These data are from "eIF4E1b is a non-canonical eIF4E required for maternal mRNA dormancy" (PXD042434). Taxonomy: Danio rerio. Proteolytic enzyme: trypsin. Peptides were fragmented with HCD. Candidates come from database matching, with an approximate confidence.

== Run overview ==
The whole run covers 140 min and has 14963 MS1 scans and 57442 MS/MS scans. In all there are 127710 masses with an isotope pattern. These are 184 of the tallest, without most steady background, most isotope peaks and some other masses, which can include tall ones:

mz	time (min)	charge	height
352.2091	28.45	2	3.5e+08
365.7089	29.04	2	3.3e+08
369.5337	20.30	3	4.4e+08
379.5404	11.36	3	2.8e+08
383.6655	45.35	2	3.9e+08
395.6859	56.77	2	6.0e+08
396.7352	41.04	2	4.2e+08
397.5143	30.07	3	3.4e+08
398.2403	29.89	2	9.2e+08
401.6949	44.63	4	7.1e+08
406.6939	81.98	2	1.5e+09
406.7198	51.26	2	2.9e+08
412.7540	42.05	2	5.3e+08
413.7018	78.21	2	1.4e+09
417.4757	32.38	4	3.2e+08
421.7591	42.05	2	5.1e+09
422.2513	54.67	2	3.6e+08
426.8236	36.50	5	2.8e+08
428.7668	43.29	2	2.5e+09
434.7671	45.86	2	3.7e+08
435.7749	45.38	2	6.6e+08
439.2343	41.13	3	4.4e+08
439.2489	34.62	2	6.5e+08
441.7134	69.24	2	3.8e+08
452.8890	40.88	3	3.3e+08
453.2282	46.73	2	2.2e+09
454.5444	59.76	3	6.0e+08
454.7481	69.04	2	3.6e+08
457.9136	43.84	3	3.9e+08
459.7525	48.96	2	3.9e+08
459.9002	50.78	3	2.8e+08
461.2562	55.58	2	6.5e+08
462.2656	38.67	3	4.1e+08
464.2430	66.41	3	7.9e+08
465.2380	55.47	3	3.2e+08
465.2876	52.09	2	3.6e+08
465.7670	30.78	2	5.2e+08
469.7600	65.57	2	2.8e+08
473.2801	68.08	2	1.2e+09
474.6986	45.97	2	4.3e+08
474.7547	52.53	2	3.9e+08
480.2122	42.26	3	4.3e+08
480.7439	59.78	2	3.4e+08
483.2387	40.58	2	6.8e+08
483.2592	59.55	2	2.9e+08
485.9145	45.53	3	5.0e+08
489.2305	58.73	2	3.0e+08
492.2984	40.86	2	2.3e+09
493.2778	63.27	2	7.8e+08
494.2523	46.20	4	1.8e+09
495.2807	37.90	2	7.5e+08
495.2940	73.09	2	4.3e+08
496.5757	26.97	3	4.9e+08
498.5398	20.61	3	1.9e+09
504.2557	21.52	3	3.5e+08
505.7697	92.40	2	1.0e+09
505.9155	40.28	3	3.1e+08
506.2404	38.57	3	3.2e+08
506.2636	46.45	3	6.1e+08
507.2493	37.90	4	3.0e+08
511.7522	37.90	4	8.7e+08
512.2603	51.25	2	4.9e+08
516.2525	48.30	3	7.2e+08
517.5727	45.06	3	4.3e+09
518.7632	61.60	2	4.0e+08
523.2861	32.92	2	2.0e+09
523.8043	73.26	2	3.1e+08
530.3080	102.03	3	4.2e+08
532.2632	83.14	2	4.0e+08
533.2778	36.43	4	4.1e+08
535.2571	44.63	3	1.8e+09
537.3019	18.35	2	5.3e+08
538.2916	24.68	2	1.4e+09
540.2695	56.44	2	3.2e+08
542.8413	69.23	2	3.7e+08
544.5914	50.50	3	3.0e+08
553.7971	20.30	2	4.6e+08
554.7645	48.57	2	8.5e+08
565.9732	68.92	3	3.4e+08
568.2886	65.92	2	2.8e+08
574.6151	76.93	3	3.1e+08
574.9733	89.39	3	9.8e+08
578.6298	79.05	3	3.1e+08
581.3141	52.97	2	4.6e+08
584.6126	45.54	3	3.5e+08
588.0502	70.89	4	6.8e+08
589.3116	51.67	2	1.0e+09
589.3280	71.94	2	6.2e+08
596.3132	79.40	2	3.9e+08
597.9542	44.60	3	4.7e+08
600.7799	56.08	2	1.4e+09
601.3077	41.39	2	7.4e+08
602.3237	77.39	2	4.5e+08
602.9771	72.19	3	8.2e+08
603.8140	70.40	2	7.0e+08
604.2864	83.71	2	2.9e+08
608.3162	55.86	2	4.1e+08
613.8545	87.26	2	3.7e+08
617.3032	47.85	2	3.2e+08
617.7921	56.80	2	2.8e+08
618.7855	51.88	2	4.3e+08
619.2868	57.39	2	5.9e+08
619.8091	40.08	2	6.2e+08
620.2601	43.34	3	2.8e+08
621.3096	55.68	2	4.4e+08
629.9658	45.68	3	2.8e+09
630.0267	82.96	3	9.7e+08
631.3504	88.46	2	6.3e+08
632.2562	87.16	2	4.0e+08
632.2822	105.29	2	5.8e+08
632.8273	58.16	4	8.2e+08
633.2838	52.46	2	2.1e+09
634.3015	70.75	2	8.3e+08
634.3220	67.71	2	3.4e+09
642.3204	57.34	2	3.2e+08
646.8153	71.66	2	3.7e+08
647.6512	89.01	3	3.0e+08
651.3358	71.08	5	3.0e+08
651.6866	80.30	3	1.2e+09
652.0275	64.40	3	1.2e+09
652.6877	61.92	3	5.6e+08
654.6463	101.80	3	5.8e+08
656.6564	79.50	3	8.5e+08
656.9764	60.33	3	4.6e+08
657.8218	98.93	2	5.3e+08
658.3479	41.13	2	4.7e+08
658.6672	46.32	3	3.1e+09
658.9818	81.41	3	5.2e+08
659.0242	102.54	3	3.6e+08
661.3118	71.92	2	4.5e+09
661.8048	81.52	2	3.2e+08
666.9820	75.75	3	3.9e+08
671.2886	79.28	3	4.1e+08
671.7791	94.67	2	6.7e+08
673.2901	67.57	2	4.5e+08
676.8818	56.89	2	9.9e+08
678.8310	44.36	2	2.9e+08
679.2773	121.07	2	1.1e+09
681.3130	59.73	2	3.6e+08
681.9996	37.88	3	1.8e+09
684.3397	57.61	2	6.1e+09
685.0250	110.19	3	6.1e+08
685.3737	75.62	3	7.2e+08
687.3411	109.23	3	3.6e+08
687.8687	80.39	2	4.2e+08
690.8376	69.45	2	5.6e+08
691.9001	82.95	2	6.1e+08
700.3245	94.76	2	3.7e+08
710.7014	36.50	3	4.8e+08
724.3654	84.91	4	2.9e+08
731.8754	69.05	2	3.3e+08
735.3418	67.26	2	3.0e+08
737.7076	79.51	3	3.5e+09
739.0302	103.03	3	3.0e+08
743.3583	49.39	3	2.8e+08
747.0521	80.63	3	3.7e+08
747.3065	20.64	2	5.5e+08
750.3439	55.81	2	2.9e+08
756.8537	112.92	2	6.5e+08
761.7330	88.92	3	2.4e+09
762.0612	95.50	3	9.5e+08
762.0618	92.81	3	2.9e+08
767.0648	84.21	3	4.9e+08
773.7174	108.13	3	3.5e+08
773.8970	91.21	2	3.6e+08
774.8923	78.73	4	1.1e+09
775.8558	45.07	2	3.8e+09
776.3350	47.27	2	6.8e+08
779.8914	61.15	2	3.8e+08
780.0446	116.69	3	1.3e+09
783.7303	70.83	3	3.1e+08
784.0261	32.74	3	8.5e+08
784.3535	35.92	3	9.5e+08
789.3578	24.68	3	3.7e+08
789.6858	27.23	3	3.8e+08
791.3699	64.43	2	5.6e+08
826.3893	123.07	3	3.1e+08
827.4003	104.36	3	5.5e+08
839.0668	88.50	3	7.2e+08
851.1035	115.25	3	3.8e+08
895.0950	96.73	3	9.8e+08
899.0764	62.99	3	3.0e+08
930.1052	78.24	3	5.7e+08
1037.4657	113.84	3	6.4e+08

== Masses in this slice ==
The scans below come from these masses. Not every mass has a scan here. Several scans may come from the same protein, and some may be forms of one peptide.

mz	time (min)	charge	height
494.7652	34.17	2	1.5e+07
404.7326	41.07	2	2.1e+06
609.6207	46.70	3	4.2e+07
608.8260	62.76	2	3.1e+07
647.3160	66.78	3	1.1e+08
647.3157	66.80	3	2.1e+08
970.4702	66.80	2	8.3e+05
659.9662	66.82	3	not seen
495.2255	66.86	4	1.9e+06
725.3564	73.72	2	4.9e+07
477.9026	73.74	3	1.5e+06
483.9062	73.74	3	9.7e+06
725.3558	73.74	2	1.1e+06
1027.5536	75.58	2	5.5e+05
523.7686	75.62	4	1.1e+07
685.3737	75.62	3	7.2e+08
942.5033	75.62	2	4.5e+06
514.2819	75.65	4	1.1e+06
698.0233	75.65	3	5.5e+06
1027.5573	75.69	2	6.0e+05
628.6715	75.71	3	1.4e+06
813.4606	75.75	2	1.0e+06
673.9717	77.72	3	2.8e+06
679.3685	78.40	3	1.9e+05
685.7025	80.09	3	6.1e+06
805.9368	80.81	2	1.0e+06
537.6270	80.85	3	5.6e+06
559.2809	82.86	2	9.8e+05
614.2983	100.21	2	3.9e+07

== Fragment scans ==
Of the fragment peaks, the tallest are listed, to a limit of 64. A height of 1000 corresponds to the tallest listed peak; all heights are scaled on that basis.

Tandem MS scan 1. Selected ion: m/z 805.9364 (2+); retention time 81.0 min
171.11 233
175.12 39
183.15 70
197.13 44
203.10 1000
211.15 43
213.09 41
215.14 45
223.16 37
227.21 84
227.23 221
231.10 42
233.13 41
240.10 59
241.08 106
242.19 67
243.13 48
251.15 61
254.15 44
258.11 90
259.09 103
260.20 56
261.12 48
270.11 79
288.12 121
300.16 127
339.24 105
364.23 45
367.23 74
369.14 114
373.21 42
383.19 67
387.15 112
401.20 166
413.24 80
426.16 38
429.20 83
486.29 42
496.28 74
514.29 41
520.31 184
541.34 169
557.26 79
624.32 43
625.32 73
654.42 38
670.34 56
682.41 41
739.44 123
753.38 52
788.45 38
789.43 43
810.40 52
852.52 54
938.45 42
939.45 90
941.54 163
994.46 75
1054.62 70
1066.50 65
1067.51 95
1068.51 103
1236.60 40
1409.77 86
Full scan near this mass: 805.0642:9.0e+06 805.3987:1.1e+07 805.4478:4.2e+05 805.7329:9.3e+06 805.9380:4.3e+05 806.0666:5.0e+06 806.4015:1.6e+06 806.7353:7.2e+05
First choice: GIEEQLGTEIKPIPS, 0.99
Ions assigned: b2+ = 171.11 | y2+ = 203.10 | int. GTE-H2O = 270.11 | int. GTE = 288.12 | b3+ = 300.16 | int. IKP = 339.24 | int. EEQ-H2O = 369.14 | int. EEQ = 387.15 | a4+ = 401.20 | y4+ = 413.24 | b4+ = 429.20 | y5+ = 541.34 | b5+ = 557.26 | y6+ = 654.42 | b6+ = 670.34 | b8-H2O+ = 810.40 | b9-H2O+ = 939.45 | y9+ = 941.54 | y10+ = 1054.62

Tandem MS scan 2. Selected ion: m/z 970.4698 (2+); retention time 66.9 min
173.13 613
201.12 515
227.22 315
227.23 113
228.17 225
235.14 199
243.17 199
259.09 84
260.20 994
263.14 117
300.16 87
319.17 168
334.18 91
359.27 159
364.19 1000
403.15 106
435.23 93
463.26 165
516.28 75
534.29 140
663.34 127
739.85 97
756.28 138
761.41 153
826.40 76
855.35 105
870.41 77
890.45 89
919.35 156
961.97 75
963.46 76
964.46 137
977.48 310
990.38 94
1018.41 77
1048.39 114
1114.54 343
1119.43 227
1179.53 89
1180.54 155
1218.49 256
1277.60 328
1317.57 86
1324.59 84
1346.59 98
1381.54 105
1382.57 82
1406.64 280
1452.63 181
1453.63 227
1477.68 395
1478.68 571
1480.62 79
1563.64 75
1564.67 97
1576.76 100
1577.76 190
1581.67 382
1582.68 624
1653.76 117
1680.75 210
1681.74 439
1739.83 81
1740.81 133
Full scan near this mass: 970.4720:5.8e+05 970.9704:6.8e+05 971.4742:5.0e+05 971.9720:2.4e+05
First choice: SLYVAEYHSESGEEVKL, 0.99
Ions assigned: a2+ = 173.13 | b2+ = 201.12 | int. VK = 228.17 | int. YV-CO = 235.14 | y2-NH3+ = 243.17 | int. EE = 259.09 | y2+ = 260.20 | int. YV = 263.14 | int. VAE = 300.16 | int. YVA = 334.18 | y3+ = 359.27 | b3+ = 364.19 | int. ESGE = 403.15 | b4+ = 463.26 | b5-H2O+ = 516.28 | b5+ = 534.29 | b6+ = 663.34 | y7+ = 761.41 | b7+ = 826.40 | y15++ = 870.41 | y8+ = 890.45 | b8+ = 963.46 | y9+ = 977.48 | y10+ = 1114.54 | b10+ = 1179.53 | y11+ = 1277.60 | y12+ = 1406.64 | b13+ = 1452.63 | b13+ isotope = 1453.63 | y13+ = 1477.68 | y13+ isotope = 1478.68 | y14+ = 1576.76 | y14+ isotope = 1577.76 | b14+ = 1581.67 | b14+ isotope = 1582.68 | b15+ = 1680.75 | y15+ = 1739.83

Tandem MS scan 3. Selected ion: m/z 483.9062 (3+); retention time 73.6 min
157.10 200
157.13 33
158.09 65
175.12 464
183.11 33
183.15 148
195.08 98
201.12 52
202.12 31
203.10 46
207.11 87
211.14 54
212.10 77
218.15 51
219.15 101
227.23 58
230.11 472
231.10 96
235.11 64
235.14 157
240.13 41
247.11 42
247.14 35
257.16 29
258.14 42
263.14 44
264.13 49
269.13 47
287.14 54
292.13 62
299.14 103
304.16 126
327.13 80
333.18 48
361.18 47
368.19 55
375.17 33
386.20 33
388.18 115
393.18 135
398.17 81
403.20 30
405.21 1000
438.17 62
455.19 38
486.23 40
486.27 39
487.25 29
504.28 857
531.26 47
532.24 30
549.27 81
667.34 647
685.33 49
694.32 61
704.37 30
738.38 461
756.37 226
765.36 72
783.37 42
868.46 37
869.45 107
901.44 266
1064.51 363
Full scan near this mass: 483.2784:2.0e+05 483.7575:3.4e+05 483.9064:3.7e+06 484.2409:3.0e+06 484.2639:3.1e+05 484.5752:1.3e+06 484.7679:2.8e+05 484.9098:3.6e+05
First choice: GVTQYYAYVTER, 0.99
Ions assigned: b2+ = 157.10 | y1-NH3+ = 158.09 | y1+ = 175.12 | int. VT-H2O = 183.11 | int. VT = 201.12 | int. TQ-CO = 202.12 | int. TE-CO = 203.10 | int. YA-CO = 207.11 | int. TQ-H2O = 212.10 | int. TQ = 230.11 | int. TE = 231.10 | int. YA = 235.11 | int. YV-CO = 235.14 | b3-H2O+ = 240.13 | b3+ = 258.14 | int. YV = 263.14 | int. QY-CO = 264.13 | y2-NH3+ = 287.14 | int. QY = 292.13 | int. YY-CO = 299.14 | y2+ = 304.16 | int. YY = 327.13 | y6-NH3++ = 361.18 | b4-H2O+ = 368.19 | int. TQY-H2O = 375.17 | b4+ = 386.20 | y3-NH3+ = 388.18 | int. TQY = 393.18 | int. YYA = 398.17 | y3+ = 405.21 | int. QYY = 455.19 | y4-NH3+ = 487.25 | y4+ = 504.28 | b5-H2O+ = 531.26 | b5-NH3+ = 532.24 | b5+ = 549.27 | y5+ = 667.34 | b6-H2O+ = 694.32 | y6+ = 738.38 | b7-H2O+ = 765.36 | b7+ = 783.37 | y7+ = 901.44 | y8+ = 1064.51

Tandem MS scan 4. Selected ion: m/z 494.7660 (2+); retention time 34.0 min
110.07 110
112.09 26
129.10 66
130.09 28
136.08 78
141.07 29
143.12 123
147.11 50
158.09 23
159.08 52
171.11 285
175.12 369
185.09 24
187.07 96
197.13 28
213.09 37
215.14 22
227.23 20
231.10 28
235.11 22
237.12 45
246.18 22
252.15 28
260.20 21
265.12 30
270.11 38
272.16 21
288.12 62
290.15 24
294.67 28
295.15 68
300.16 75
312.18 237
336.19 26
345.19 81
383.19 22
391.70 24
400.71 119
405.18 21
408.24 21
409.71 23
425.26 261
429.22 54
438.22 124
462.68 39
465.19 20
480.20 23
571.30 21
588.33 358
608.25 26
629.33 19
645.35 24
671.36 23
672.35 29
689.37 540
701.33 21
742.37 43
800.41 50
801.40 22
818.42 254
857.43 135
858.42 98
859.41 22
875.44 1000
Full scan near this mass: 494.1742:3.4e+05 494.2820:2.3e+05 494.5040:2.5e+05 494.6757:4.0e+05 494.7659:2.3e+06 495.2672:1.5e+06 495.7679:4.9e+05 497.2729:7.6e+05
First choice: LGETYLHR, 0.99
Ions assigned: immonium H = 110.07 | immonium R-NH3 = 112.09 | immonium Y = 136.08 | a2+ = 143.12 | y1-NH3+ = 158.09 | int. GE-CO = 159.08 | b2+ = 171.11 | y1+ = 175.12 | int. GE = 187.07 | int. ET-H2O = 213.09 | int. ET = 231.10 | int. TY-CO = 237.12 | int. TY = 265.12 | int. GET-H2O = 270.11 | a3+ = 272.16 | int. GET = 288.12 | y4++ = 294.67 | y2-NH3+ = 295.15 | b3+ = 300.16 | y2+ = 312.18 | y5-H2O++ = 336.19 | y5++ = 345.19 | b4-H2O+ = 383.19 | y6-H2O++ = 400.71 | y3-NH3+ = 408.24 | y6++ = 409.71 | y3+ = 425.26 | y7-H2O++ = 429.22 | y7++ = 438.22 | y4-NH3+ = 571.30 | y4+ = 588.33 | y5-H2O+ = 671.36 | y5-NH3+ = 672.35 | y5+ = 689.37 | y6-H2O+ = 800.41 | y6+ = 818.42 | y7-H2O+ = 857.43 | y7+ = 875.44

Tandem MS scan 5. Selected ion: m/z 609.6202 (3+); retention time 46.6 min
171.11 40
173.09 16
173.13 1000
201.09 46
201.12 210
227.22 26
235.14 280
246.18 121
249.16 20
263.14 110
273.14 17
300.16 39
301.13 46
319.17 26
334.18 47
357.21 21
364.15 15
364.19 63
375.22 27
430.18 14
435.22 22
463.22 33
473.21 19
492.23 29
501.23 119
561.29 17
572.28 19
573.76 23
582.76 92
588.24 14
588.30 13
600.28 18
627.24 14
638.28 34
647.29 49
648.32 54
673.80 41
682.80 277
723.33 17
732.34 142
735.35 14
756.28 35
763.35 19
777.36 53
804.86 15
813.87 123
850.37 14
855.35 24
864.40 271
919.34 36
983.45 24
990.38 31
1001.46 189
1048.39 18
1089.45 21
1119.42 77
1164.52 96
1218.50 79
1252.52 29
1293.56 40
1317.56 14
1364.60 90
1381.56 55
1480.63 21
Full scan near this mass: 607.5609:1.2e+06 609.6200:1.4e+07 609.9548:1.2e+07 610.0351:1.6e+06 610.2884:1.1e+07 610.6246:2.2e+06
Against scan 2, the neutral mass is about 113.09 Da lighter. Recurring here: scan 2's b2+ and b3+. Moved by the same mass: scan 2's y3+ to 246.18 (y2+ here), y7+ to 648.32 (y6+ here), y8+ to 777.36 (y7+ here), y9+ to 864.40 (y8+ here), y10+ to 1001.46 (y9+ here).
First choice: SLYVAEYHSESGEEVK, 0.99
Ions assigned: int. VA = 171.11 | int. AE-CO = 173.09 | a2+ = 173.13 | int. AE = 201.09 | b2+ = 201.12 | int. YV-CO = 235.14 | y2+ = 246.18 | int. YV = 263.14 | int. YH-CO = 273.14 | int. VAE = 300.16 | int. YH = 301.13 | int. YVA = 334.18 | y3-H2O+ = 357.21 | int. AEY = 364.15 | b3+ = 364.19 | y3+ = 375.22 | int. EYH = 430.18 | int. YVAE = 463.22 | y9-H2O++ = 492.23 | y9++ = 501.23 | y5+ = 561.29 | y10-H2O++ = 573.76 | y10++ = 582.76 | y11-H2O++ = 638.28 | y11++ = 647.29 | y6+ = 648.32 | y12-H2O++ = 673.80 | y12++ = 682.80 | y13-H2O++ = 723.33 | y13++ = 732.34 | y7+ = 777.36 | y14-H2O++ = 804.86 | y14++ = 813.87 | y8+ = 864.40 | y9-H2O+ = 983.45 | y9+ = 1001.46 | y10+ = 1164.52 | y11+ = 1293.56 | y12+ = 1364.60

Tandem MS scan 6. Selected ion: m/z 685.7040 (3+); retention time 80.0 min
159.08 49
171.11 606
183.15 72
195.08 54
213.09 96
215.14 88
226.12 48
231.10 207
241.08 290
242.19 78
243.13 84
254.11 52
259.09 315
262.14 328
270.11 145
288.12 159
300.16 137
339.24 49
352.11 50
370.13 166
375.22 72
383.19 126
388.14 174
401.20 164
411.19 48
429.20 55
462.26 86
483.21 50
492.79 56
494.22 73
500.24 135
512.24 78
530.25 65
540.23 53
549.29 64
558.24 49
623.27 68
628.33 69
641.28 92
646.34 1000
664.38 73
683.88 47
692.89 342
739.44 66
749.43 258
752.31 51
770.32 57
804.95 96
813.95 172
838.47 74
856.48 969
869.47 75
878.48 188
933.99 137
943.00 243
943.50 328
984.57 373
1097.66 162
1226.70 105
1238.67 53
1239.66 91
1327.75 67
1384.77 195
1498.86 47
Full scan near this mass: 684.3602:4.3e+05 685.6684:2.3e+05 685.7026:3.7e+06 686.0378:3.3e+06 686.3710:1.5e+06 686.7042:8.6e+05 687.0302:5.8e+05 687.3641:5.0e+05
Relative to scan 1, this peptide measures about 444.23 Da heavier. Shared peaks include that scan's b2+, b3+ and b4+.
First choice: GIEEQ[Deamidated]LGTEIKPIPSSIDK, 0.99
Ions assigned: int. GT = 159.08 | b2+ = 171.11 | int. TE-H2O = 213.09 | int. IE-CO = 215.14 | int. TE = 231.10 | int. EE-H2O = 241.08 | int. IK = 242.19 | int. IE = 243.13 | int. EE = 259.09 | y2+ = 262.14 | int. GTE-H2O = 270.11 | int. GTE = 288.12 | b3+ = 300.16 | int. IKP = 339.24 | int. EEQ[Deamidated]-H2O = 370.13 | y3+ = 375.22 | int. EEQ[Deamidated] = 388.14 | a4+ = 401.20 | b4-H2O+ = 411.19 | b4+ = 429.20 | y4+ = 462.26 | y9++ = 492.79 | int. PSSID = 500.24 | a5+ = 530.25 | b5-H2O+ = 540.23 | y5+ = 549.29 | b5+ = 558.24 | y6-H2O+ = 628.33 | y6+ = 646.34 | y12++ = 664.38 | y13-H2O++ = 683.88 | y13++ = 692.89 | y14++ = 749.43 | y15-H2O++ = 804.95 | y15++ = 813.95 | y8-H2O+ = 838.47 | y8+ = 856.48 | y16-H2O++ = 869.47 | y16++ = 878.48 | y17-H2O++ = 933.99 | y17++ = 943.00 | y17++ isotope = 943.50 | y9+ = 984.57 | y10+ = 1097.66 | y11+ = 1226.70 | y12+ = 1327.75 | y13+ = 1384.77

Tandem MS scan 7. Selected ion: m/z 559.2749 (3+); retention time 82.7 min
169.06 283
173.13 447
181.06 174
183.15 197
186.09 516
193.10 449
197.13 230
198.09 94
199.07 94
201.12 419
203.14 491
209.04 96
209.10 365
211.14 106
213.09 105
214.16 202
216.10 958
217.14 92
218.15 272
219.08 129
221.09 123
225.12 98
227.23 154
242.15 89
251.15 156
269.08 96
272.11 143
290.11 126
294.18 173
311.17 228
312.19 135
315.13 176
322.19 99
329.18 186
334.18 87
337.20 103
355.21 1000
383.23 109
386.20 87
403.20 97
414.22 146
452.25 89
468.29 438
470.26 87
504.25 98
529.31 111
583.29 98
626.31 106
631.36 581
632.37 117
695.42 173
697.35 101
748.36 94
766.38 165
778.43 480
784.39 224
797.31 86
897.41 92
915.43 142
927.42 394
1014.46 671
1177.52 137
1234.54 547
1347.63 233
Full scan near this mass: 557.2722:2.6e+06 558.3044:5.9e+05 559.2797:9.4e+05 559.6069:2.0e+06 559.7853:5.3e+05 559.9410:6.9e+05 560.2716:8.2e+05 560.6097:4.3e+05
First choice: ISQLGYSC[+45.9877]FYIHAK, 0.90
Ions assigned: a2+ = 173.13 | int. GY-CO = 193.10 | int. SQ-H2O = 198.09 | b2+ = 201.12 | int. HA = 209.10 | int. QL-CO = 214.16 | int. SQ = 216.10 | y2+ = 218.15 | int. GY = 221.09 | int. QL = 242.15 | int. IH = 251.15 | b3-H2O+ = 311.17 | int. IHA = 322.19 | b3+ = 329.18 | int. LGY = 334.18 | y3-H2O+ = 337.20 | y3+ = 355.21 | int. SQLG = 386.20 | int. YIH = 414.22 | y4+ = 468.29 | y5+ = 631.36 | y6+ = 778.43 | y7+ = 927.42 | y8+ = 1014.46 | y9+ = 1177.52 | y10+ = 1234.54 | y11+ = 1347.63

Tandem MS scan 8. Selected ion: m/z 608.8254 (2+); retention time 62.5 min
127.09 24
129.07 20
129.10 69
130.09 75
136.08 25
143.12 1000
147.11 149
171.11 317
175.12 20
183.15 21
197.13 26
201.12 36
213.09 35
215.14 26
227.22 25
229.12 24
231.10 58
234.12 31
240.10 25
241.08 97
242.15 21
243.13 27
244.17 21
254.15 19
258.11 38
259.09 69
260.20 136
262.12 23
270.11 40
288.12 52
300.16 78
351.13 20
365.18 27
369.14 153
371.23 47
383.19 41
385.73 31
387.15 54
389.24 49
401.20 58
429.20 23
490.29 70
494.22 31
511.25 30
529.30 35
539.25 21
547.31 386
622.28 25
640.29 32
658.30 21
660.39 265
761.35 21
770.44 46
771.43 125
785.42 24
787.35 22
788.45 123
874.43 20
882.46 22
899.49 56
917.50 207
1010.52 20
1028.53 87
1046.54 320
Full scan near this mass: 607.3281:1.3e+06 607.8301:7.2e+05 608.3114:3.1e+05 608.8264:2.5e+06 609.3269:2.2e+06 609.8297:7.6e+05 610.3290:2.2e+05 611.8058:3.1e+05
Against scan 1, the neutral mass is about 394.22 Da lighter. The peaks in common include scan 1's b2+, b3+ and b4+. Moved by the same mass: that scan's y5+ to 147.11 (y1+ here), y6+ to 260.20 (y2+ here), y9+ to 547.31 (y5+ here), y10+ to 660.39 (y6+ here).
First choice: GIEEQLGTEIK, 0.99
Ions assigned: y1-H2O+ = 129.10 | y1-NH3+ = 130.09 | a2+ = 143.12 | y1+ = 147.11 | b2+ = 171.11 | int. TE-H2O = 213.09 | int. IE-CO = 215.14 | int. TE = 231.10 | int. EQ-H2O = 240.10 | int. EE-H2O = 241.08 | int. QL = 242.15 | int. IE = 243.13 | int. EQ = 258.11 | int. EE = 259.09 | y2+ = 260.20 | int. GTE-H2O = 270.11 | int. GTE = 288.12 | b3+ = 300.16 | int. EEQ-H2O = 369.14 | y3-H2O+ = 371.23 | y7-H2O++ = 385.73 | int. EEQ = 387.15 | y3+ = 389.24 | a4+ = 401.20 | b4+ = 429.20 | y4+ = 490.29 | y5-H2O+ = 529.30 | b5-H2O+ = 539.25 | y5+ = 547.31 | y6+ = 660.39 | y7-H2O+ = 770.44 | y7-NH3+ = 771.43 | y7+ = 788.45 | y8-H2O+ = 899.49 | y8+ = 917.50 | y9-H2O+ = 1028.53 | y9+ = 1046.54

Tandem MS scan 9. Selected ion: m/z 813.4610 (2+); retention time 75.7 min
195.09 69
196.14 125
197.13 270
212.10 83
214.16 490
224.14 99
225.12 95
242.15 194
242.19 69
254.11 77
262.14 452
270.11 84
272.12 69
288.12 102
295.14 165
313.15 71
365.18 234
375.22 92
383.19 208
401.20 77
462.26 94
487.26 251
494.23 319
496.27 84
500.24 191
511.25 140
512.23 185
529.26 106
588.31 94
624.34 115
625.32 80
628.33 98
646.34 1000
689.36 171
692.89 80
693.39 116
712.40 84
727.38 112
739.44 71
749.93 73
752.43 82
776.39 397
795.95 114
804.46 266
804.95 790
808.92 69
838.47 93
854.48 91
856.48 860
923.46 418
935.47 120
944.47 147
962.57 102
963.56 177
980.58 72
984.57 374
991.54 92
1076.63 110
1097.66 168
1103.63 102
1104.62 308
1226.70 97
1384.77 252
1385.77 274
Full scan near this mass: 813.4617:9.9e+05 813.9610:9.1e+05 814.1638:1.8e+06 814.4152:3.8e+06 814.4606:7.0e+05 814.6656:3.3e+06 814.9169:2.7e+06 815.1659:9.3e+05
Against scan 6, this peptide measures about 429.18 Da lighter. The peaks in common include scan 6's y4+, y6+, y8+, y9+, y10+, y11+, y13+ and y13++.
First choice: QLGTEIKPIPSSIDK, 0.99
Ions assigned: a2+ = 214.16 | b2-H2O+ = 224.14 | b2-NH3+ = 225.12 | b2+ = 242.15 | int. IK = 242.19 | int. PSS-H2O = 254.11 | y2+ = 262.14 | int. GTE-H2O = 270.11 | int. PSS = 272.12 | int. GTE = 288.12 | y3+ = 375.22 | b4-NH3+ = 383.19 | int. LGTE = 401.20 | y4+ = 462.26 | int. PSSID = 500.24 | b5-H2O+ = 511.25 | b5-NH3+ = 512.23 | b5+ = 529.26 | b6-H2O+ = 624.34 | b6-NH3+ = 625.32 | y6-H2O+ = 628.33 | y6+ = 646.34 | y13++ = 692.89 | y13++ isotope = 693.39 | b7-H2O+ = 752.43 | prec-H2O++ = 804.46 | prec-NH3++ = 804.95 | y8-H2O+ = 838.47 | y8+ = 856.48 | b9-H2O+ = 962.57 | b9-NH3+ = 963.56 | b9+ = 980.58 | y9+ = 984.57 | y10+ = 1097.66 | y11+ = 1226.70 | y13+ = 1384.77 | y13+ isotope = 1385.77

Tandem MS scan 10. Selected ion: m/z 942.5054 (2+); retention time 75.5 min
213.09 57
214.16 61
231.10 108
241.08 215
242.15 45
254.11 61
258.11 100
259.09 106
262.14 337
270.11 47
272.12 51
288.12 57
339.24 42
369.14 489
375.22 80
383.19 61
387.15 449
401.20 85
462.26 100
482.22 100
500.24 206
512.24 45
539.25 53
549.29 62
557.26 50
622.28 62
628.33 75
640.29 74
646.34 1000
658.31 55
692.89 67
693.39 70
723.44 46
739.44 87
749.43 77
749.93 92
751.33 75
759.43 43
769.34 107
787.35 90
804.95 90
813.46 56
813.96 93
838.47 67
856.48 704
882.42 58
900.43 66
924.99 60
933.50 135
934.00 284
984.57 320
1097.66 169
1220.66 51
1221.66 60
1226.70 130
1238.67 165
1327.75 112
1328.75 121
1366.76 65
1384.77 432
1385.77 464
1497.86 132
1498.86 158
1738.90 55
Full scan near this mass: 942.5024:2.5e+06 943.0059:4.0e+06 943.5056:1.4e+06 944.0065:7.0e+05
Relative to scan 9, this peptide measures about 258.09 Da heavier. Recurring here: scan 9's y4+, y6+, y8+, y9+, y10+, y11+, y13+ and y13++. Shifted by that mass: that scan's b2+ to 500.24 (b4+ here), b5+ to 787.35 (b7+ here), b9+ to 1238.67 (b11+ here).
First choice: EEQLGTEIKPIPSSIDK, 0.99
Ions assigned: int. QL-CO = 214.16 | a2+ = 231.10 | b2-H2O+ = 241.08 | int. QL = 242.15 | int. PSS-H2O = 254.11 | int. EQ = 258.11 | b2+ = 259.09 | y2+ = 262.14 | int. GTE-H2O = 270.11 | int. PSS = 272.12 | int. GTE = 288.12 | int. IKP = 339.24 | b3-H2O+ = 369.14 | y3+ = 375.22 | b3+ = 387.15 | int. LGTE = 401.20 | y4+ = 462.26 | b4-H2O+ = 482.22 | b4+ = 500.24 | b5-H2O+ = 539.25 | y5+ = 549.29 | b5+ = 557.26 | y6-H2O+ = 628.33 | b6-H2O+ = 640.29 | y6+ = 646.34 | b6+ = 658.31 | y13++ = 692.89 | y13++ isotope = 693.39 | y14++ = 749.43 | y14++ isotope = 749.93 | y7+ = 759.43 | b7-H2O+ = 769.34 | b7+ = 787.35 | y15-NH3++ = 804.95 | y15++ = 813.46 | y15++ isotope = 813.96 | y8-H2O+ = 838.47 | y8+ = 856.48 | b8-H2O+ = 882.42 | b8+ = 900.43 | prec-H2O++ = 933.50 | prec-H2O++ isotope = 934.00 | y9+ = 984.57 | y10+ = 1097.66 | b11-H2O+ = 1220.66 | b11-H2O+ isotope = 1221.66 | y11+ = 1226.70 | b11+ = 1238.67 | y12+ = 1327.75 | y12+ isotope = 1328.75 | y13-H2O+ = 1366.76 | y13+ = 1384.77 | y13+ isotope = 1385.77 | y14+ = 1497.86 | y14+ isotope = 1498.86

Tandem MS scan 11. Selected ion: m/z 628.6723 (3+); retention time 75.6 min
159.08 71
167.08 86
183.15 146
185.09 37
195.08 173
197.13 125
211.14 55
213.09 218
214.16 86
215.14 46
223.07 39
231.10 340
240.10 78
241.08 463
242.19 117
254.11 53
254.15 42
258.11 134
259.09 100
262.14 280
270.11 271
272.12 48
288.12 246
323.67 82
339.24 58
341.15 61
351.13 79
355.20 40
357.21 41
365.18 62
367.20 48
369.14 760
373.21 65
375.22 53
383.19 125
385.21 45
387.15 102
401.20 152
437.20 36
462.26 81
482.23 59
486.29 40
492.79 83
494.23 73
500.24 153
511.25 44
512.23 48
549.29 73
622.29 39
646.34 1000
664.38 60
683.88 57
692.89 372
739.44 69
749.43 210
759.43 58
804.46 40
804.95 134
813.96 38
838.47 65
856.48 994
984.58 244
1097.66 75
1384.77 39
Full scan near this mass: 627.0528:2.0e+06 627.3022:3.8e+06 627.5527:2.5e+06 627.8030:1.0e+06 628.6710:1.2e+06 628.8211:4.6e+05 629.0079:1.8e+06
The same neutral mass as scan 10, in a different charge state and at about the same time. The peaks in common include scan 10's y6+, y7+, y8+, y9+, y10+, y13+, y13++ and y14++.
First choice: EEQLGTEIKPIPSSIDK, 0.99
Ions assigned: int. GT = 159.08 | int. PS-H2O = 167.08 | int. PI-CO = 183.15 | int. PS = 185.09 | int. PI = 211.14 | a2+ = 231.10 | int. EQ-H2O = 240.10 | b2-H2O+ = 241.08 | int. IK = 242.19 | int. PSS-H2O = 254.11 | int. EQ = 258.11 | b2+ = 259.09 | y2+ = 262.14 | int. GTE-H2O = 270.11 | int. PSS = 272.12 | int. GTE = 288.12 | y6++ = 323.67 | int. IKP = 339.24 | y3-H2O+ = 357.21 | b3-H2O+ = 369.14 | y3+ = 375.22 | int. IPSS = 385.21 | b3+ = 387.15 | int. LGTE = 401.20 | y4+ = 462.26 | b4-H2O+ = 482.23 | y9++ = 492.79 | b4+ = 500.24 | y5+ = 549.29 | y6+ = 646.34 | y12++ = 664.38 | y13-H2O++ = 683.88 | y13++ = 692.89 | y14++ = 749.43 | y7+ = 759.43 | y15-H2O++ = 804.46 | y15-NH3++ = 804.95 | y8-H2O+ = 838.47 | y8+ = 856.48 | y9+ = 984.58 | y10+ = 1097.66 | y13+ = 1384.77

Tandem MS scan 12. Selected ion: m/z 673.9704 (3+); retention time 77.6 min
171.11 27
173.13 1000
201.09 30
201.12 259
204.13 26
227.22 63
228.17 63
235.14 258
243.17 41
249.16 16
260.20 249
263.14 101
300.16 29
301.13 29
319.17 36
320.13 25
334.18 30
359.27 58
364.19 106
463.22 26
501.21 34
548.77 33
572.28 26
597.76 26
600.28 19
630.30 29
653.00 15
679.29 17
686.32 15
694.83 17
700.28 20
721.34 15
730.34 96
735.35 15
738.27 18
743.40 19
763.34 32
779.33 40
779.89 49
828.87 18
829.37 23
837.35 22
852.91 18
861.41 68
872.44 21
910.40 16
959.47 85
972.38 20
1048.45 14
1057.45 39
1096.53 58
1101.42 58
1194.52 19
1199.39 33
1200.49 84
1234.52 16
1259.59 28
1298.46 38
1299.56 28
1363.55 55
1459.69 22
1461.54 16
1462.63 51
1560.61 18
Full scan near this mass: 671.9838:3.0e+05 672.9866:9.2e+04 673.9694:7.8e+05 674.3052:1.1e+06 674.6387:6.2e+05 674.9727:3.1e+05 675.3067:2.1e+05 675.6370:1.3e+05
Relative to scan 2, this peptide measures about 79.96 Da heavier. Shared peaks include that scan's b2+, b3+, y2+ and y3+. Shifted by that mass, divided by the ion's charge: scan 2's y9+ to 1057.45, y10+ to 1194.52, y15++ to 910.40.
First choice: SLYVAEYHSES[Phospho]GEEVKL, 0.80; SLYVAEYHS[Phospho]ESGEEVKL, 0.15
These differ only in where the modification sits.
Ions assigned, assuming the first: int. VA = 171.11 | a2+ = 173.13 | int. AE = 201.09 | b2+ = 201.12 | int. VK = 228.17 | int. YV-CO = 235.14 | y2-NH3+ = 243.17 | y2+ = 260.20 | int. YV = 263.14 | int. VAE = 300.16 | int. YH = 301.13 | int. YVA = 334.18 | y3+ = 359.27 | b3+ = 364.19 | int. YVAE = 463.22 | int. AEYH = 501.21 | y10-H3PO4++ = 548.77 | y10++ = 597.76 | y11-H3PO4++ = 630.30 | y11++ = 679.29 | y12-H3PO4++ = 694.83 | y13-H3PO4++ = 730.34 | y7-H3PO4+ = 743.40 | y13++ = 779.33 | y14++ = 828.87 | y14++ isotope = 829.37 | y15-H3PO4++ = 861.41 | y8-H3PO4+ = 872.44 | y15++ = 910.40 | y9-H3PO4+ = 959.47 | y9+ = 1057.45 | y10-H3PO4+ = 1096.53 | y10+ = 1194.52 | y11-H3PO4+ = 1259.59 | y13-H3PO4+ = 1459.69

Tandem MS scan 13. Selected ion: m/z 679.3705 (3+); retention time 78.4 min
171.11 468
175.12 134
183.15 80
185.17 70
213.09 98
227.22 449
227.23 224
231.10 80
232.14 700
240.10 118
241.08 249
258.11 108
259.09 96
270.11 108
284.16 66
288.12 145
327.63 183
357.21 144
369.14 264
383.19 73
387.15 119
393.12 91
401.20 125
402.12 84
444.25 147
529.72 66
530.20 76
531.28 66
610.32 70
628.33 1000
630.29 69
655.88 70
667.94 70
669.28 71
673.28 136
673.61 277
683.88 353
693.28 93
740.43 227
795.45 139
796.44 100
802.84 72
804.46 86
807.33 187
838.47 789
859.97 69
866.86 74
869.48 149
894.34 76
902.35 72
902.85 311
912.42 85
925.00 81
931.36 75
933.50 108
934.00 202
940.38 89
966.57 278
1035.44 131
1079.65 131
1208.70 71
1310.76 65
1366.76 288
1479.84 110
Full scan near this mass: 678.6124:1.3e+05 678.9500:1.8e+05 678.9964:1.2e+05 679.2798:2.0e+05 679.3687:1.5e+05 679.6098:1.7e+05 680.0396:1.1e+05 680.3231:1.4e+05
Relative to scan 6, this peptide measures about 19.00 Da lighter. Recurring here: that scan's b2+. Shifted by that mass, divided by the ion's charge: that scan's y15++ to 804.46, y17++ to 933.50.
First choice: GIEEQLGTEIKPIPSSID[Dehydrated]K, 0.75; GIEEQLGTEIKPIPSS[Dehydrated]IDK, 0.10
These differ only in where the modification sits.
Ions assigned, assuming the first: b2+ = 171.11 | int. TE-H2O = 213.09 | int. TE = 231.10 | int. EQ-H2O = 240.10 | int. EE-H2O = 241.08 | int. EQ = 258.11 | int. EE = 259.09 | int. GTE-H2O = 270.11 | int. GTE = 288.12 | y3+ = 357.21 | int. EEQ-H2O = 369.14 | int. EEQ = 387.15 | int. LGTE = 401.20 | y4+ = 444.25 | y5+ = 531.28 | y6-H2O+ = 610.32 | y6+ = 628.33 | y13++ = 683.88 | y14++ = 740.43 | y15-H2O++ = 795.45 | y15++ = 804.46 | y8+ = 838.47 | y16-H2O++ = 859.97 | y17++ = 933.50 | y17++ isotope = 934.00 | y9+ = 966.57 | y10+ = 1079.65 | y11+ = 1208.70 | y13+ = 1366.76 | y14+ = 1479.84

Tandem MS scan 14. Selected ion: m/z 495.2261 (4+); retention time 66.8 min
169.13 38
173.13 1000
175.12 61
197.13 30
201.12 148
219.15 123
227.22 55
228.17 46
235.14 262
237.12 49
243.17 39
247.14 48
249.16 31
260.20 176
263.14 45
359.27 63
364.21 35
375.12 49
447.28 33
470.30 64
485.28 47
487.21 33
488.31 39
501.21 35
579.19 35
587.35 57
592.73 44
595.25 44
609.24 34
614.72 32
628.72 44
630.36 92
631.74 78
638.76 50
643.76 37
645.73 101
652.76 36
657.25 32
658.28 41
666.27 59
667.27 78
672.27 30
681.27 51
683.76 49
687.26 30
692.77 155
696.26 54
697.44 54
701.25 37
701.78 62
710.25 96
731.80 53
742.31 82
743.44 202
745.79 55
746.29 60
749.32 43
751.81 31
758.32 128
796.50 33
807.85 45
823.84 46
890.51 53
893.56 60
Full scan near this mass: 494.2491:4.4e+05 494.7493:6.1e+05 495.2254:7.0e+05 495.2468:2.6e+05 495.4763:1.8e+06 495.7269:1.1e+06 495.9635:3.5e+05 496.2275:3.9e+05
Against scan 2, this peptide measures about 37.95 Da heavier. The peaks in common include scan 2's b2+, y2+ and y3+.
First choice: SLYVAEYHSESGEEVKL plus a calcium ion in place of two protons (+37.947 Da), site not determined, 0.90
Ions assigned: a2+ = 173.13 | b2+ = 201.12 | int. VK = 228.17 | int. YV-CO = 235.14 | y2-NH3+ = 243.17 | y2+ = 260.20 | int. YV = 263.14 | y3+ = 359.27 | y4-H2O+ = 470.30 | y4+ = 488.31 | b8++ = 501.21 | b10++ = 609.24 | b11-H2O++ = 643.76 | b11++ = 652.76 | b12-H2O++ = 672.27 | b12++ = 681.27 | b13++ = 745.79 | b13++ isotope = 746.29 | y13-H2O++ = 749.32 | y13++ = 758.32 | y14++ = 807.85

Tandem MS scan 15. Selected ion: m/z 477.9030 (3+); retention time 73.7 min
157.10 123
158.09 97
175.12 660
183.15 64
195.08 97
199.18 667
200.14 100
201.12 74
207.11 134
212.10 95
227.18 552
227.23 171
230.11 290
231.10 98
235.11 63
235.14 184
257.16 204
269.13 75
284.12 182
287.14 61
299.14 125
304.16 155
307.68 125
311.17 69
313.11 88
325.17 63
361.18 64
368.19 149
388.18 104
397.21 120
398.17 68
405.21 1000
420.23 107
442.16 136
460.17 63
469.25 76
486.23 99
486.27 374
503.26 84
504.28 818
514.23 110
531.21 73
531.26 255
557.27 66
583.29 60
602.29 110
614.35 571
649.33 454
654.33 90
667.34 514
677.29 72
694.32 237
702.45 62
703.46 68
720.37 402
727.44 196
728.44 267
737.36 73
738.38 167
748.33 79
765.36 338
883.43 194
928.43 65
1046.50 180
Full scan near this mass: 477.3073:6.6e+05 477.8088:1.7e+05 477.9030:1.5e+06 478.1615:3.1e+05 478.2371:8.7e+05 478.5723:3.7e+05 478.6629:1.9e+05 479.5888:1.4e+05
Relative to scan 3, the neutral mass is about 18.01 Da lighter. Shared peaks include scan 3's b2+, y1+, y2+, y3+, y4+, y5+ and y6+. Shifted by that mass: that scan's b4+ to 368.19, b5+ to 531.26, b7+ to 765.36.
First choice: GVT[Dehydrated]QYYAYVTER, 0.50
Ions assigned: b2+ = 157.10 | y1-NH3+ = 158.09 | y1+ = 175.12 | int. VT = 201.12 | int. YA-CO = 207.11 | int. T[Dehydrated]Q = 212.10 | int. TE = 231.10 | int. YA = 235.11 | y2-NH3+ = 287.14 | y2+ = 304.16 | int. VT[Dehydrated]Q = 311.17 | y5-H2O++ = 325.17 | y6-NH3++ = 361.18 | b4+ = 368.19 | y3-NH3+ = 388.18 | int. YYA = 398.17 | y3+ = 405.21 | y4-H2O+ = 486.27 | a5+ = 503.26 | y4+ = 504.28 | b5-NH3+ = 514.23 | b5+ = 531.26 | y5-H2O+ = 649.33 | y5+ = 667.34 | b6-NH3+ = 677.29 | b6+ = 694.32 | y6-H2O+ = 720.37 | a7+ = 737.36 | y6+ = 738.38 | b7-NH3+ = 748.33 | b7+ = 765.36 | y7-H2O+ = 883.43 | b8+ = 928.43 | y8-H2O+ = 1046.50

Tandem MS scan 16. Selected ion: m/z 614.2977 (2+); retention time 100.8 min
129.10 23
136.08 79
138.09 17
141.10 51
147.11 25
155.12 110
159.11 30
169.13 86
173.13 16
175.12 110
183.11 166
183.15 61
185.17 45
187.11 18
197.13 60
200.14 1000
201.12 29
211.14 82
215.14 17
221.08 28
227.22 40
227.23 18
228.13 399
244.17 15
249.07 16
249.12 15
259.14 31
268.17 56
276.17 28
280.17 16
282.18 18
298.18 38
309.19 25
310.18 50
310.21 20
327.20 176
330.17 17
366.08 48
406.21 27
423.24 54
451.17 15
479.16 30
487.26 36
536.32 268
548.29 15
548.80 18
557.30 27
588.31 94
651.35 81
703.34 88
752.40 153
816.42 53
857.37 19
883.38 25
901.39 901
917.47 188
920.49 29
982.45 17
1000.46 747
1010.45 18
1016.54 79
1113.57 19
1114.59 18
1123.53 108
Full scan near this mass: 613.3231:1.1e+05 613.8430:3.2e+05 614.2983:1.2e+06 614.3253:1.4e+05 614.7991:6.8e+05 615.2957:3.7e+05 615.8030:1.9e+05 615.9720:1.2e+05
First choice: NLVC[+45.9877]TDLFTR, 0.90
Ions assigned: y1+ = 175.12 | a2+ = 200.14 | int. VC[+45.9877]-CO = 221.08 | b2+ = 228.13 | int. VC[+45.9877] = 249.07 | int. FT = 249.12 | y2-NH3+ = 259.14 | y2+ = 276.17 | b3-H2O+ = 309.19 | b3-NH3+ = 310.18 | b3+ = 327.20 | int. TDL = 330.17 | int. C[+45.9877]TD = 366.08 | y3-NH3+ = 406.21 | y3+ = 423.24 | int. C[+45.9877]TDL = 479.16 | y4+ = 536.32 | y5+ = 651.35 | y6+ = 752.40 | y7-H2O+ = 883.38 | y7+ = 901.39 | y8-H2O+ = 982.45 | y8+ = 1000.46

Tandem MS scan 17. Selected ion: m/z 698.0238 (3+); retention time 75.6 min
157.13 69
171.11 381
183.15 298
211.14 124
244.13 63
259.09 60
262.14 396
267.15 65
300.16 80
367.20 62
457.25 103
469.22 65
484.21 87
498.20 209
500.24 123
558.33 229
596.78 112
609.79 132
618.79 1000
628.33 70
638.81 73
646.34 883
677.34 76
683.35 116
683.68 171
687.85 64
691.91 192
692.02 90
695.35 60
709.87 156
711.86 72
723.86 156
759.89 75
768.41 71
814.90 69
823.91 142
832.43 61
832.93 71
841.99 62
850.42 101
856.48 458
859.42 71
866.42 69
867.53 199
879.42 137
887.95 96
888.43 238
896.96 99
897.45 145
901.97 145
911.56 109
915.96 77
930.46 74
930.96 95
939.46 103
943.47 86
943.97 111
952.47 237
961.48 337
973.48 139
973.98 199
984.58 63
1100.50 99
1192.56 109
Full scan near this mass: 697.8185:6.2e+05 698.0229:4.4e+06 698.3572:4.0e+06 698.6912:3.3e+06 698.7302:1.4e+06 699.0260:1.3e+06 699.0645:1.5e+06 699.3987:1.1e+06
Against scan 6, the neutral mass is about 36.96 Da heavier. Shared peaks include scan 6's b2+, b3+, y2+, y6+, y8+ and y9+. Moved by the same mass, divided by the ion's charge: that scan's y15++ to 832.43, y16++ to 896.96, y17++ to 961.48.
First choice: GIEEQLGTEIKPIPSSIDK with a calcium ion in place of two protons (+37.947 Da); the site is not settled, 0.90
Ions assigned: b2+ = 171.11 | int. PI-CO = 183.15 | int. PI = 211.14 | y2-H2O+ = 244.13 | int. EE = 259.09 | y2+ = 262.14 | b3+ = 300.16 | int. IEEQ = 500.24 | b11-H2O++ = 609.79 | b11++ = 618.79 | y6-H2O+ = 628.33 | y6+ = 646.34 | y12++ = 683.35 | prec-H2O+++ = 692.02 | y13++ = 711.86 | b13++ = 723.86 | y14-NH3++ = 759.89 | y14++ = 768.41 | y15-NH3++ = 823.91 | y15++ = 832.43 | y15++ isotope = 832.93 | b16-H2O++ = 850.42 | y8+ = 856.48 | b16++ = 859.42 | y16-H2O++ = 887.95 | y16++ = 896.96 | y16++ isotope = 897.45 | b17++ = 915.96 | y17-H2O++ = 952.47 | y17++ = 961.48 | b18++ = 973.48 | b18++ isotope = 973.98 | y9+ = 984.58

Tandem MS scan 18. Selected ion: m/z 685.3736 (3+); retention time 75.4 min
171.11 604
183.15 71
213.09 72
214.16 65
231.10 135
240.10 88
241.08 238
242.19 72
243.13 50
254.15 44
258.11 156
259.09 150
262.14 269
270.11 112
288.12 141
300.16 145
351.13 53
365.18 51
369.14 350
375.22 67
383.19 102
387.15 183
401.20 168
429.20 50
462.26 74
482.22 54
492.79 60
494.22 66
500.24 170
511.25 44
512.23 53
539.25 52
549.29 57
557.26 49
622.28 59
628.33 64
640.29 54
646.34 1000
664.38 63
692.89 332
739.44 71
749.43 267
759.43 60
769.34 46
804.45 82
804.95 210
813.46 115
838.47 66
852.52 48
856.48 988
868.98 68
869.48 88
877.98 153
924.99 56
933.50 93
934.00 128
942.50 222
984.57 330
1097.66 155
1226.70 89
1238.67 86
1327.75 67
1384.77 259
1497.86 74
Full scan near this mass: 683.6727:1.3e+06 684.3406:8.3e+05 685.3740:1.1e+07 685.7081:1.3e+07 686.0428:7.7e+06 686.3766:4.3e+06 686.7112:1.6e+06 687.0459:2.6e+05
Against scan 6, the neutral mass is about 0.99 Da lighter. Shared peaks include that scan's y9++, y10+, y11+, y12+, y12++, y13+, y13++ and y14++. Moved by the same mass, divided by the ion's charge: that scan's b5+ to 557.26, y15++ to 813.46, y16++ to 877.98, y17++ to 942.50.
First choice: GIEEQLGTEIKPIPSSIDK, 0.99
Ions assigned: b2+ = 171.11 | int. TE-H2O = 213.09 | int. TE = 231.10 | int. EQ-H2O = 240.10 | int. EE-H2O = 241.08 | int. IK = 242.19 | int. IE = 243.13 | int. EQ = 258.11 | int. EE = 259.09 | y2+ = 262.14 | int. GTE-H2O = 270.11 | int. GTE = 288.12 | b3+ = 300.16 | int. EEQ-H2O = 369.14 | y3+ = 375.22 | int. EEQ = 387.15 | a4+ = 401.20 | b4+ = 429.20 | y4+ = 462.26 | y9++ = 492.79 | int. IEEQ = 500.24 | b5-H2O+ = 539.25 | y5+ = 549.29 | b5+ = 557.26 | y6-H2O+ = 628.33 | y6+ = 646.34 | y12++ = 664.38 | y13++ = 692.89 | y14++ = 749.43 | y7+ = 759.43 | y15-H2O++ = 804.45 | y15-NH3++ = 804.95 | y15++ = 813.46 | y8-H2O+ = 838.47 | y8+ = 856.48 | y16-H2O++ = 868.98 | y16-H2O++ isotope = 869.48 | y16++ = 877.98 | y17-H2O++ = 933.50 | y17-H2O++ isotope = 934.00 | y17++ = 942.50 | y9+ = 984.57 | y10+ = 1097.66 | y11+ = 1226.70 | y12+ = 1327.75 | y13+ = 1384.77 | y14+ = 1497.86

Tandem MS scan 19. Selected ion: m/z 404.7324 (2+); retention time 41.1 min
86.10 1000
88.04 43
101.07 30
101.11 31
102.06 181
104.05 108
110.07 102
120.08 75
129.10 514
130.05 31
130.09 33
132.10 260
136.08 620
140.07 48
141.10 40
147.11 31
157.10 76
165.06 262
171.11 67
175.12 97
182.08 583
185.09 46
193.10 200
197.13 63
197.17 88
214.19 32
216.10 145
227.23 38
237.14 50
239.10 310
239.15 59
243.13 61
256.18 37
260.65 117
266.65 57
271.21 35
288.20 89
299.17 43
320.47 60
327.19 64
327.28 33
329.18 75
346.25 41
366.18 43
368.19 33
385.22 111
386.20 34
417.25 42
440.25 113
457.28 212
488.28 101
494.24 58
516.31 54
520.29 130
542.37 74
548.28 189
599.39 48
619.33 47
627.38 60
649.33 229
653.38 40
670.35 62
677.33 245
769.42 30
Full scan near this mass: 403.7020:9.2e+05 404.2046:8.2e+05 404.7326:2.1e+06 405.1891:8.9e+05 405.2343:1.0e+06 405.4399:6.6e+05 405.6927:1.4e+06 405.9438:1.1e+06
First choice: KISQLGY, 0.85
Ions assigned: immonium L/I = 86.10 | immonium Q = 101.07 | a1+ = 101.11 | immonium Y = 136.08 | y1+ = 182.08 | a2+ = 214.19 | y2+ = 239.10 | int. QLG = 299.17 | int. ISQ = 329.18 | int. SQLG = 386.20 | b4-NH3+ = 440.25 | b4+ = 457.28 | a6+ = 599.39 | b6+ = 627.38

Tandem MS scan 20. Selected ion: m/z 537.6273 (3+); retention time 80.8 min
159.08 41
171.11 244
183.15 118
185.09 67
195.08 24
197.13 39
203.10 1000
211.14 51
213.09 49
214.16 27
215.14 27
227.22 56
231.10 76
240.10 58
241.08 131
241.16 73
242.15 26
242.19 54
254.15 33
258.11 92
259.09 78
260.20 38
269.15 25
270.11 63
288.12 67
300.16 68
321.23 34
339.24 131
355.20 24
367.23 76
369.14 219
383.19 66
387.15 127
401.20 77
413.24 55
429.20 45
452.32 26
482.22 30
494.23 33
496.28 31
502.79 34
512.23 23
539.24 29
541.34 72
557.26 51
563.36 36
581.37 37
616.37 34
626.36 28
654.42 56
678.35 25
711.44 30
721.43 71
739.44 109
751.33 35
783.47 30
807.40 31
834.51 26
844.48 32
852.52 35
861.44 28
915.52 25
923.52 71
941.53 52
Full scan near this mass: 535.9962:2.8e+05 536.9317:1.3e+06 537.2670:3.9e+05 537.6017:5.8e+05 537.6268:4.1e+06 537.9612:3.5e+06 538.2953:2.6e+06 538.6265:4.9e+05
Same neutral mass as scan 1, in a different charge state and at about the same time. Recurring here: that scan's b3+, b4+, b5+, y2+, y4+, y5+, y6+ and y9+.
First choice: GIEEQLGTEIKPIPS, 0.99
Ions assigned: int. GT = 159.08 | b2+ = 171.11 | int. PI-CO = 183.15 | y2-H2O+ = 185.09 | y2+ = 203.10 | int. PI = 211.14 | int. TE-H2O = 213.09 | int. QL-CO = 214.16 | int. TE = 231.10 | int. EQ-H2O = 240.10 | int. EE-H2O = 241.08 | int. QL = 242.15 | int. IK = 242.19 | int. EQ = 258.11 | int. EE = 259.09 | int. GTE-H2O = 270.11 | int. GTE = 288.12 | b3+ = 300.16 | int. IKP = 339.24 | int. EEQ-H2O = 369.14 | int. EEQ = 387.15 | a4+ = 401.20 | y4+ = 413.24 | b4+ = 429.20 | int. IKPI = 452.32 | b5-H2O+ = 539.24 | y5+ = 541.34 | b5+ = 557.26 | y6+ = 654.42 | y7+ = 783.47 | y9-H2O+ = 923.52 | y9+ = 941.53

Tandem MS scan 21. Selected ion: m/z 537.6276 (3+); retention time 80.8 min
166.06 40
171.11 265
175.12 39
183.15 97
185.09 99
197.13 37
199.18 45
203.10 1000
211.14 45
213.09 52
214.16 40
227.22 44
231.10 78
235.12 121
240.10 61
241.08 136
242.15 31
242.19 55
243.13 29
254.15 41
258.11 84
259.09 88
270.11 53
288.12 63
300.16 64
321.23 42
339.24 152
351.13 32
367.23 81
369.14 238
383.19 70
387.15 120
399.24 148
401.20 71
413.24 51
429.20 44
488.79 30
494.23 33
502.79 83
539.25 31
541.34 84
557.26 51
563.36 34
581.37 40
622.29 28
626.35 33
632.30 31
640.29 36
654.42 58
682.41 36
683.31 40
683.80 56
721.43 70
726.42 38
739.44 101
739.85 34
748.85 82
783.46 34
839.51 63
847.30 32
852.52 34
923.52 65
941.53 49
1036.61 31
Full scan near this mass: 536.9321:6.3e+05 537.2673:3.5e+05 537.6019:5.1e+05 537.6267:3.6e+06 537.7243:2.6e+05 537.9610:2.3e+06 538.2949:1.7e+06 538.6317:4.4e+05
Same precursor as scan 20 and at about the same time. Recurring here: that scan's b4+, b5+, y2+, y4+, y5+, y6+, y7+ and y9+.
First choice: GIEEQLGTEIKPIPS, 0.99
Ions assigned: b2+ = 171.11 | y2-H2O+ = 185.09 | y2+ = 203.10 | int. GTE-H2O = 270.11 | int. GTE = 288.12 | b3+ = 300.16 | int. IKP = 339.24 | int. EEQ-H2O = 369.14 | int. EEQ = 387.15 | a4+ = 401.20 | y4+ = 413.24 | b4+ = 429.20 | b5-H2O+ = 539.25 | y5+ = 541.34 | b5+ = 557.26 | y6+ = 654.42 | y7+ = 783.46 | y9-H2O+ = 923.52 | y9+ = 941.53 | y10-H2O+ = 1036.61

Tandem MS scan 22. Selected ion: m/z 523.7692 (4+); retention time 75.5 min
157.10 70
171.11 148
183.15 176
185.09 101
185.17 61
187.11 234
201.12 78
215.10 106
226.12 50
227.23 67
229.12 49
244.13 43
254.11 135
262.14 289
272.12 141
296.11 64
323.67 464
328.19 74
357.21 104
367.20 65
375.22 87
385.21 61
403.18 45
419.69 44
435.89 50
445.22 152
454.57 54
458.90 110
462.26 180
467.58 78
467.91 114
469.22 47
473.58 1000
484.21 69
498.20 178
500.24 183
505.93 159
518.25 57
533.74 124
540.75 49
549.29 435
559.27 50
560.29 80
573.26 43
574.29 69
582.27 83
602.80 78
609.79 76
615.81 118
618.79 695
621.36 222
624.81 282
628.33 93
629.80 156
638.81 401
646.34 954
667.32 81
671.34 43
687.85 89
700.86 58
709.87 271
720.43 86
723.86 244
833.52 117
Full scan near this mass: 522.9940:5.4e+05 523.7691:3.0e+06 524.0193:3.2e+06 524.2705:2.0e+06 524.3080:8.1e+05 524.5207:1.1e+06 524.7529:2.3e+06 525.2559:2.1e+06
First choice: GIEEQLGTEIKPIPSSIDK, carrying a calcium ion in place of two protons (+37.947 Da) at an undetermined site, 0.40
Ions assigned: b2+ = 171.11 | y2-H2O+ = 244.13 | int. PSS-H2O = 254.11 | y2+ = 262.14 | int. PSS = 272.12 | y6++ = 323.67 | y3-H2O+ = 357.21 | y3+ = 375.22 | int. IPSS = 385.21 | int. SSID = 403.18 | y4+ = 462.26 | int. IEEQ = 500.24 | y5+ = 549.29 | b11-H2O++ = 609.79 | b11++ = 618.79 | y6-H2O+ = 628.33 | y6+ = 646.34 | b12++ = 667.32 | b13++ = 723.86

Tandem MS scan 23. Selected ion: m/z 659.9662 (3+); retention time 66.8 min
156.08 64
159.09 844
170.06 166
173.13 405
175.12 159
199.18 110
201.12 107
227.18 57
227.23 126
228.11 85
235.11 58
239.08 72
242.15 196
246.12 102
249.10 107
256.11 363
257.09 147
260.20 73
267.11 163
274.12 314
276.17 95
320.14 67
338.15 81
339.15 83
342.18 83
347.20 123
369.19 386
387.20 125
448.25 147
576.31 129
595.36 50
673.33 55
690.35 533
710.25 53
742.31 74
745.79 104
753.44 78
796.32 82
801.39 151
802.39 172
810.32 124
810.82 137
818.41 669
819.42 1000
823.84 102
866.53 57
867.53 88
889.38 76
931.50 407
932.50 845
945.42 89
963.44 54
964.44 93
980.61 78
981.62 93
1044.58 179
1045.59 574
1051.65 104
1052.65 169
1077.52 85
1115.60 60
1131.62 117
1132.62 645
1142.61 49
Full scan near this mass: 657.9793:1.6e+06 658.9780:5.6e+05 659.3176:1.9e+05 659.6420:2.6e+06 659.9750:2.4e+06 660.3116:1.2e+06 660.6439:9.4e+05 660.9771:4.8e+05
First choice: unknown

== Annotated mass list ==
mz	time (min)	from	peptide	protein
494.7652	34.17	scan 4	LGETYLHR	ddx6
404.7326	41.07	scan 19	KISQLGY	ddx6
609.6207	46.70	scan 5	SLYVAEYHSESGEEVK	ddx6
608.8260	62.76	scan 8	GIEEQLGTEIK	ddx6
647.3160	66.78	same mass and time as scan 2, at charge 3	SLYVAEYHSESGEEVKL	ddx6
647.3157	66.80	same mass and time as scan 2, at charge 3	SLYVAEYHSESGEEVKL	ddx6
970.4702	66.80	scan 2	SLYVAEYHSESGEEVKL	ddx6
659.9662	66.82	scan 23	unknown	-
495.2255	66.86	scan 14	SLYVAEYHSESGEEVKL, carrying a calcium ion in place of two protons (+37.947 Da) at an undetermined site	ddx6
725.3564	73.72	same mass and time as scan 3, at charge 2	GVTQYYAYVTER	ddx6
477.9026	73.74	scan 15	GVT[Dehydrated]QYYAYVTER (uncertain)	ddx6, if the peptide is right
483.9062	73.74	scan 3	GVTQYYAYVTER	ddx6
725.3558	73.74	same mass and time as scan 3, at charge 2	GVTQYYAYVTER	ddx6
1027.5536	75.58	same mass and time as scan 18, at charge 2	GIEEQLGTEIKPIPSSIDK	ddx6
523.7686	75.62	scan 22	GIEEQLGTEIKPIPSSIDK + a calcium ion in place of two protons (+37.947 Da) (site open) (only a guess)	ddx6, if the peptide is right
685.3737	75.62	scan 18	GIEEQLGTEIKPIPSSIDK	ddx6
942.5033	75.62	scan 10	EEQLGTEIKPIPSSIDK	ddx6
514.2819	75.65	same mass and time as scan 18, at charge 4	GIEEQLGTEIKPIPSSIDK	ddx6
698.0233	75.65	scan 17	GIEEQLGTEIKPIPSSIDK, carrying a calcium ion in place of two protons (+37.947 Da) at an undetermined site	ddx6
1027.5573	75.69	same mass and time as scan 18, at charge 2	GIEEQLGTEIKPIPSSIDK	ddx6
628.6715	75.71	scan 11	EEQLGTEIKPIPSSIDK	ddx6
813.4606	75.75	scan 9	QLGTEIKPIPSSIDK	ddx6
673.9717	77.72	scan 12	SLYVAEYHSES[Phospho]GEEVKL (site uncertain)	ddx6
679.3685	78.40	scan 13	GIEEQLGTEIKPIPSSID[Dehydrated]K (site uncertain)	ddx6
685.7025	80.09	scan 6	GIEEQ[Deamidated]LGTEIKPIPSSIDK	ddx6
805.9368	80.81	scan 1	GIEEQLGTEIKPIPS	ddx6
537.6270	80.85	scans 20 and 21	GIEEQLGTEIKPIPS	ddx6
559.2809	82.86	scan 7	ISQLGYSC[+45.9877]FYIHAK	ddx6
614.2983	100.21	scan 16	NLVC[+45.9877]TDLFTR	ddx6

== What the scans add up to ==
- Scans 1, 2, 3, 4, 5, 6, 7, 8, 9, 10, 11, 12, 13, 14, 16, 17, 18, 19, 20 and 21: 12 peptides of Probable ATP-dependent RNA helicase DDX6 (ddx6, A0AC58HUN9). These scans cover residues 309-320, 354-368, 388-397, 415-422 and 449-484 of its 484 residues. Scans 15 and 22 may belong here too.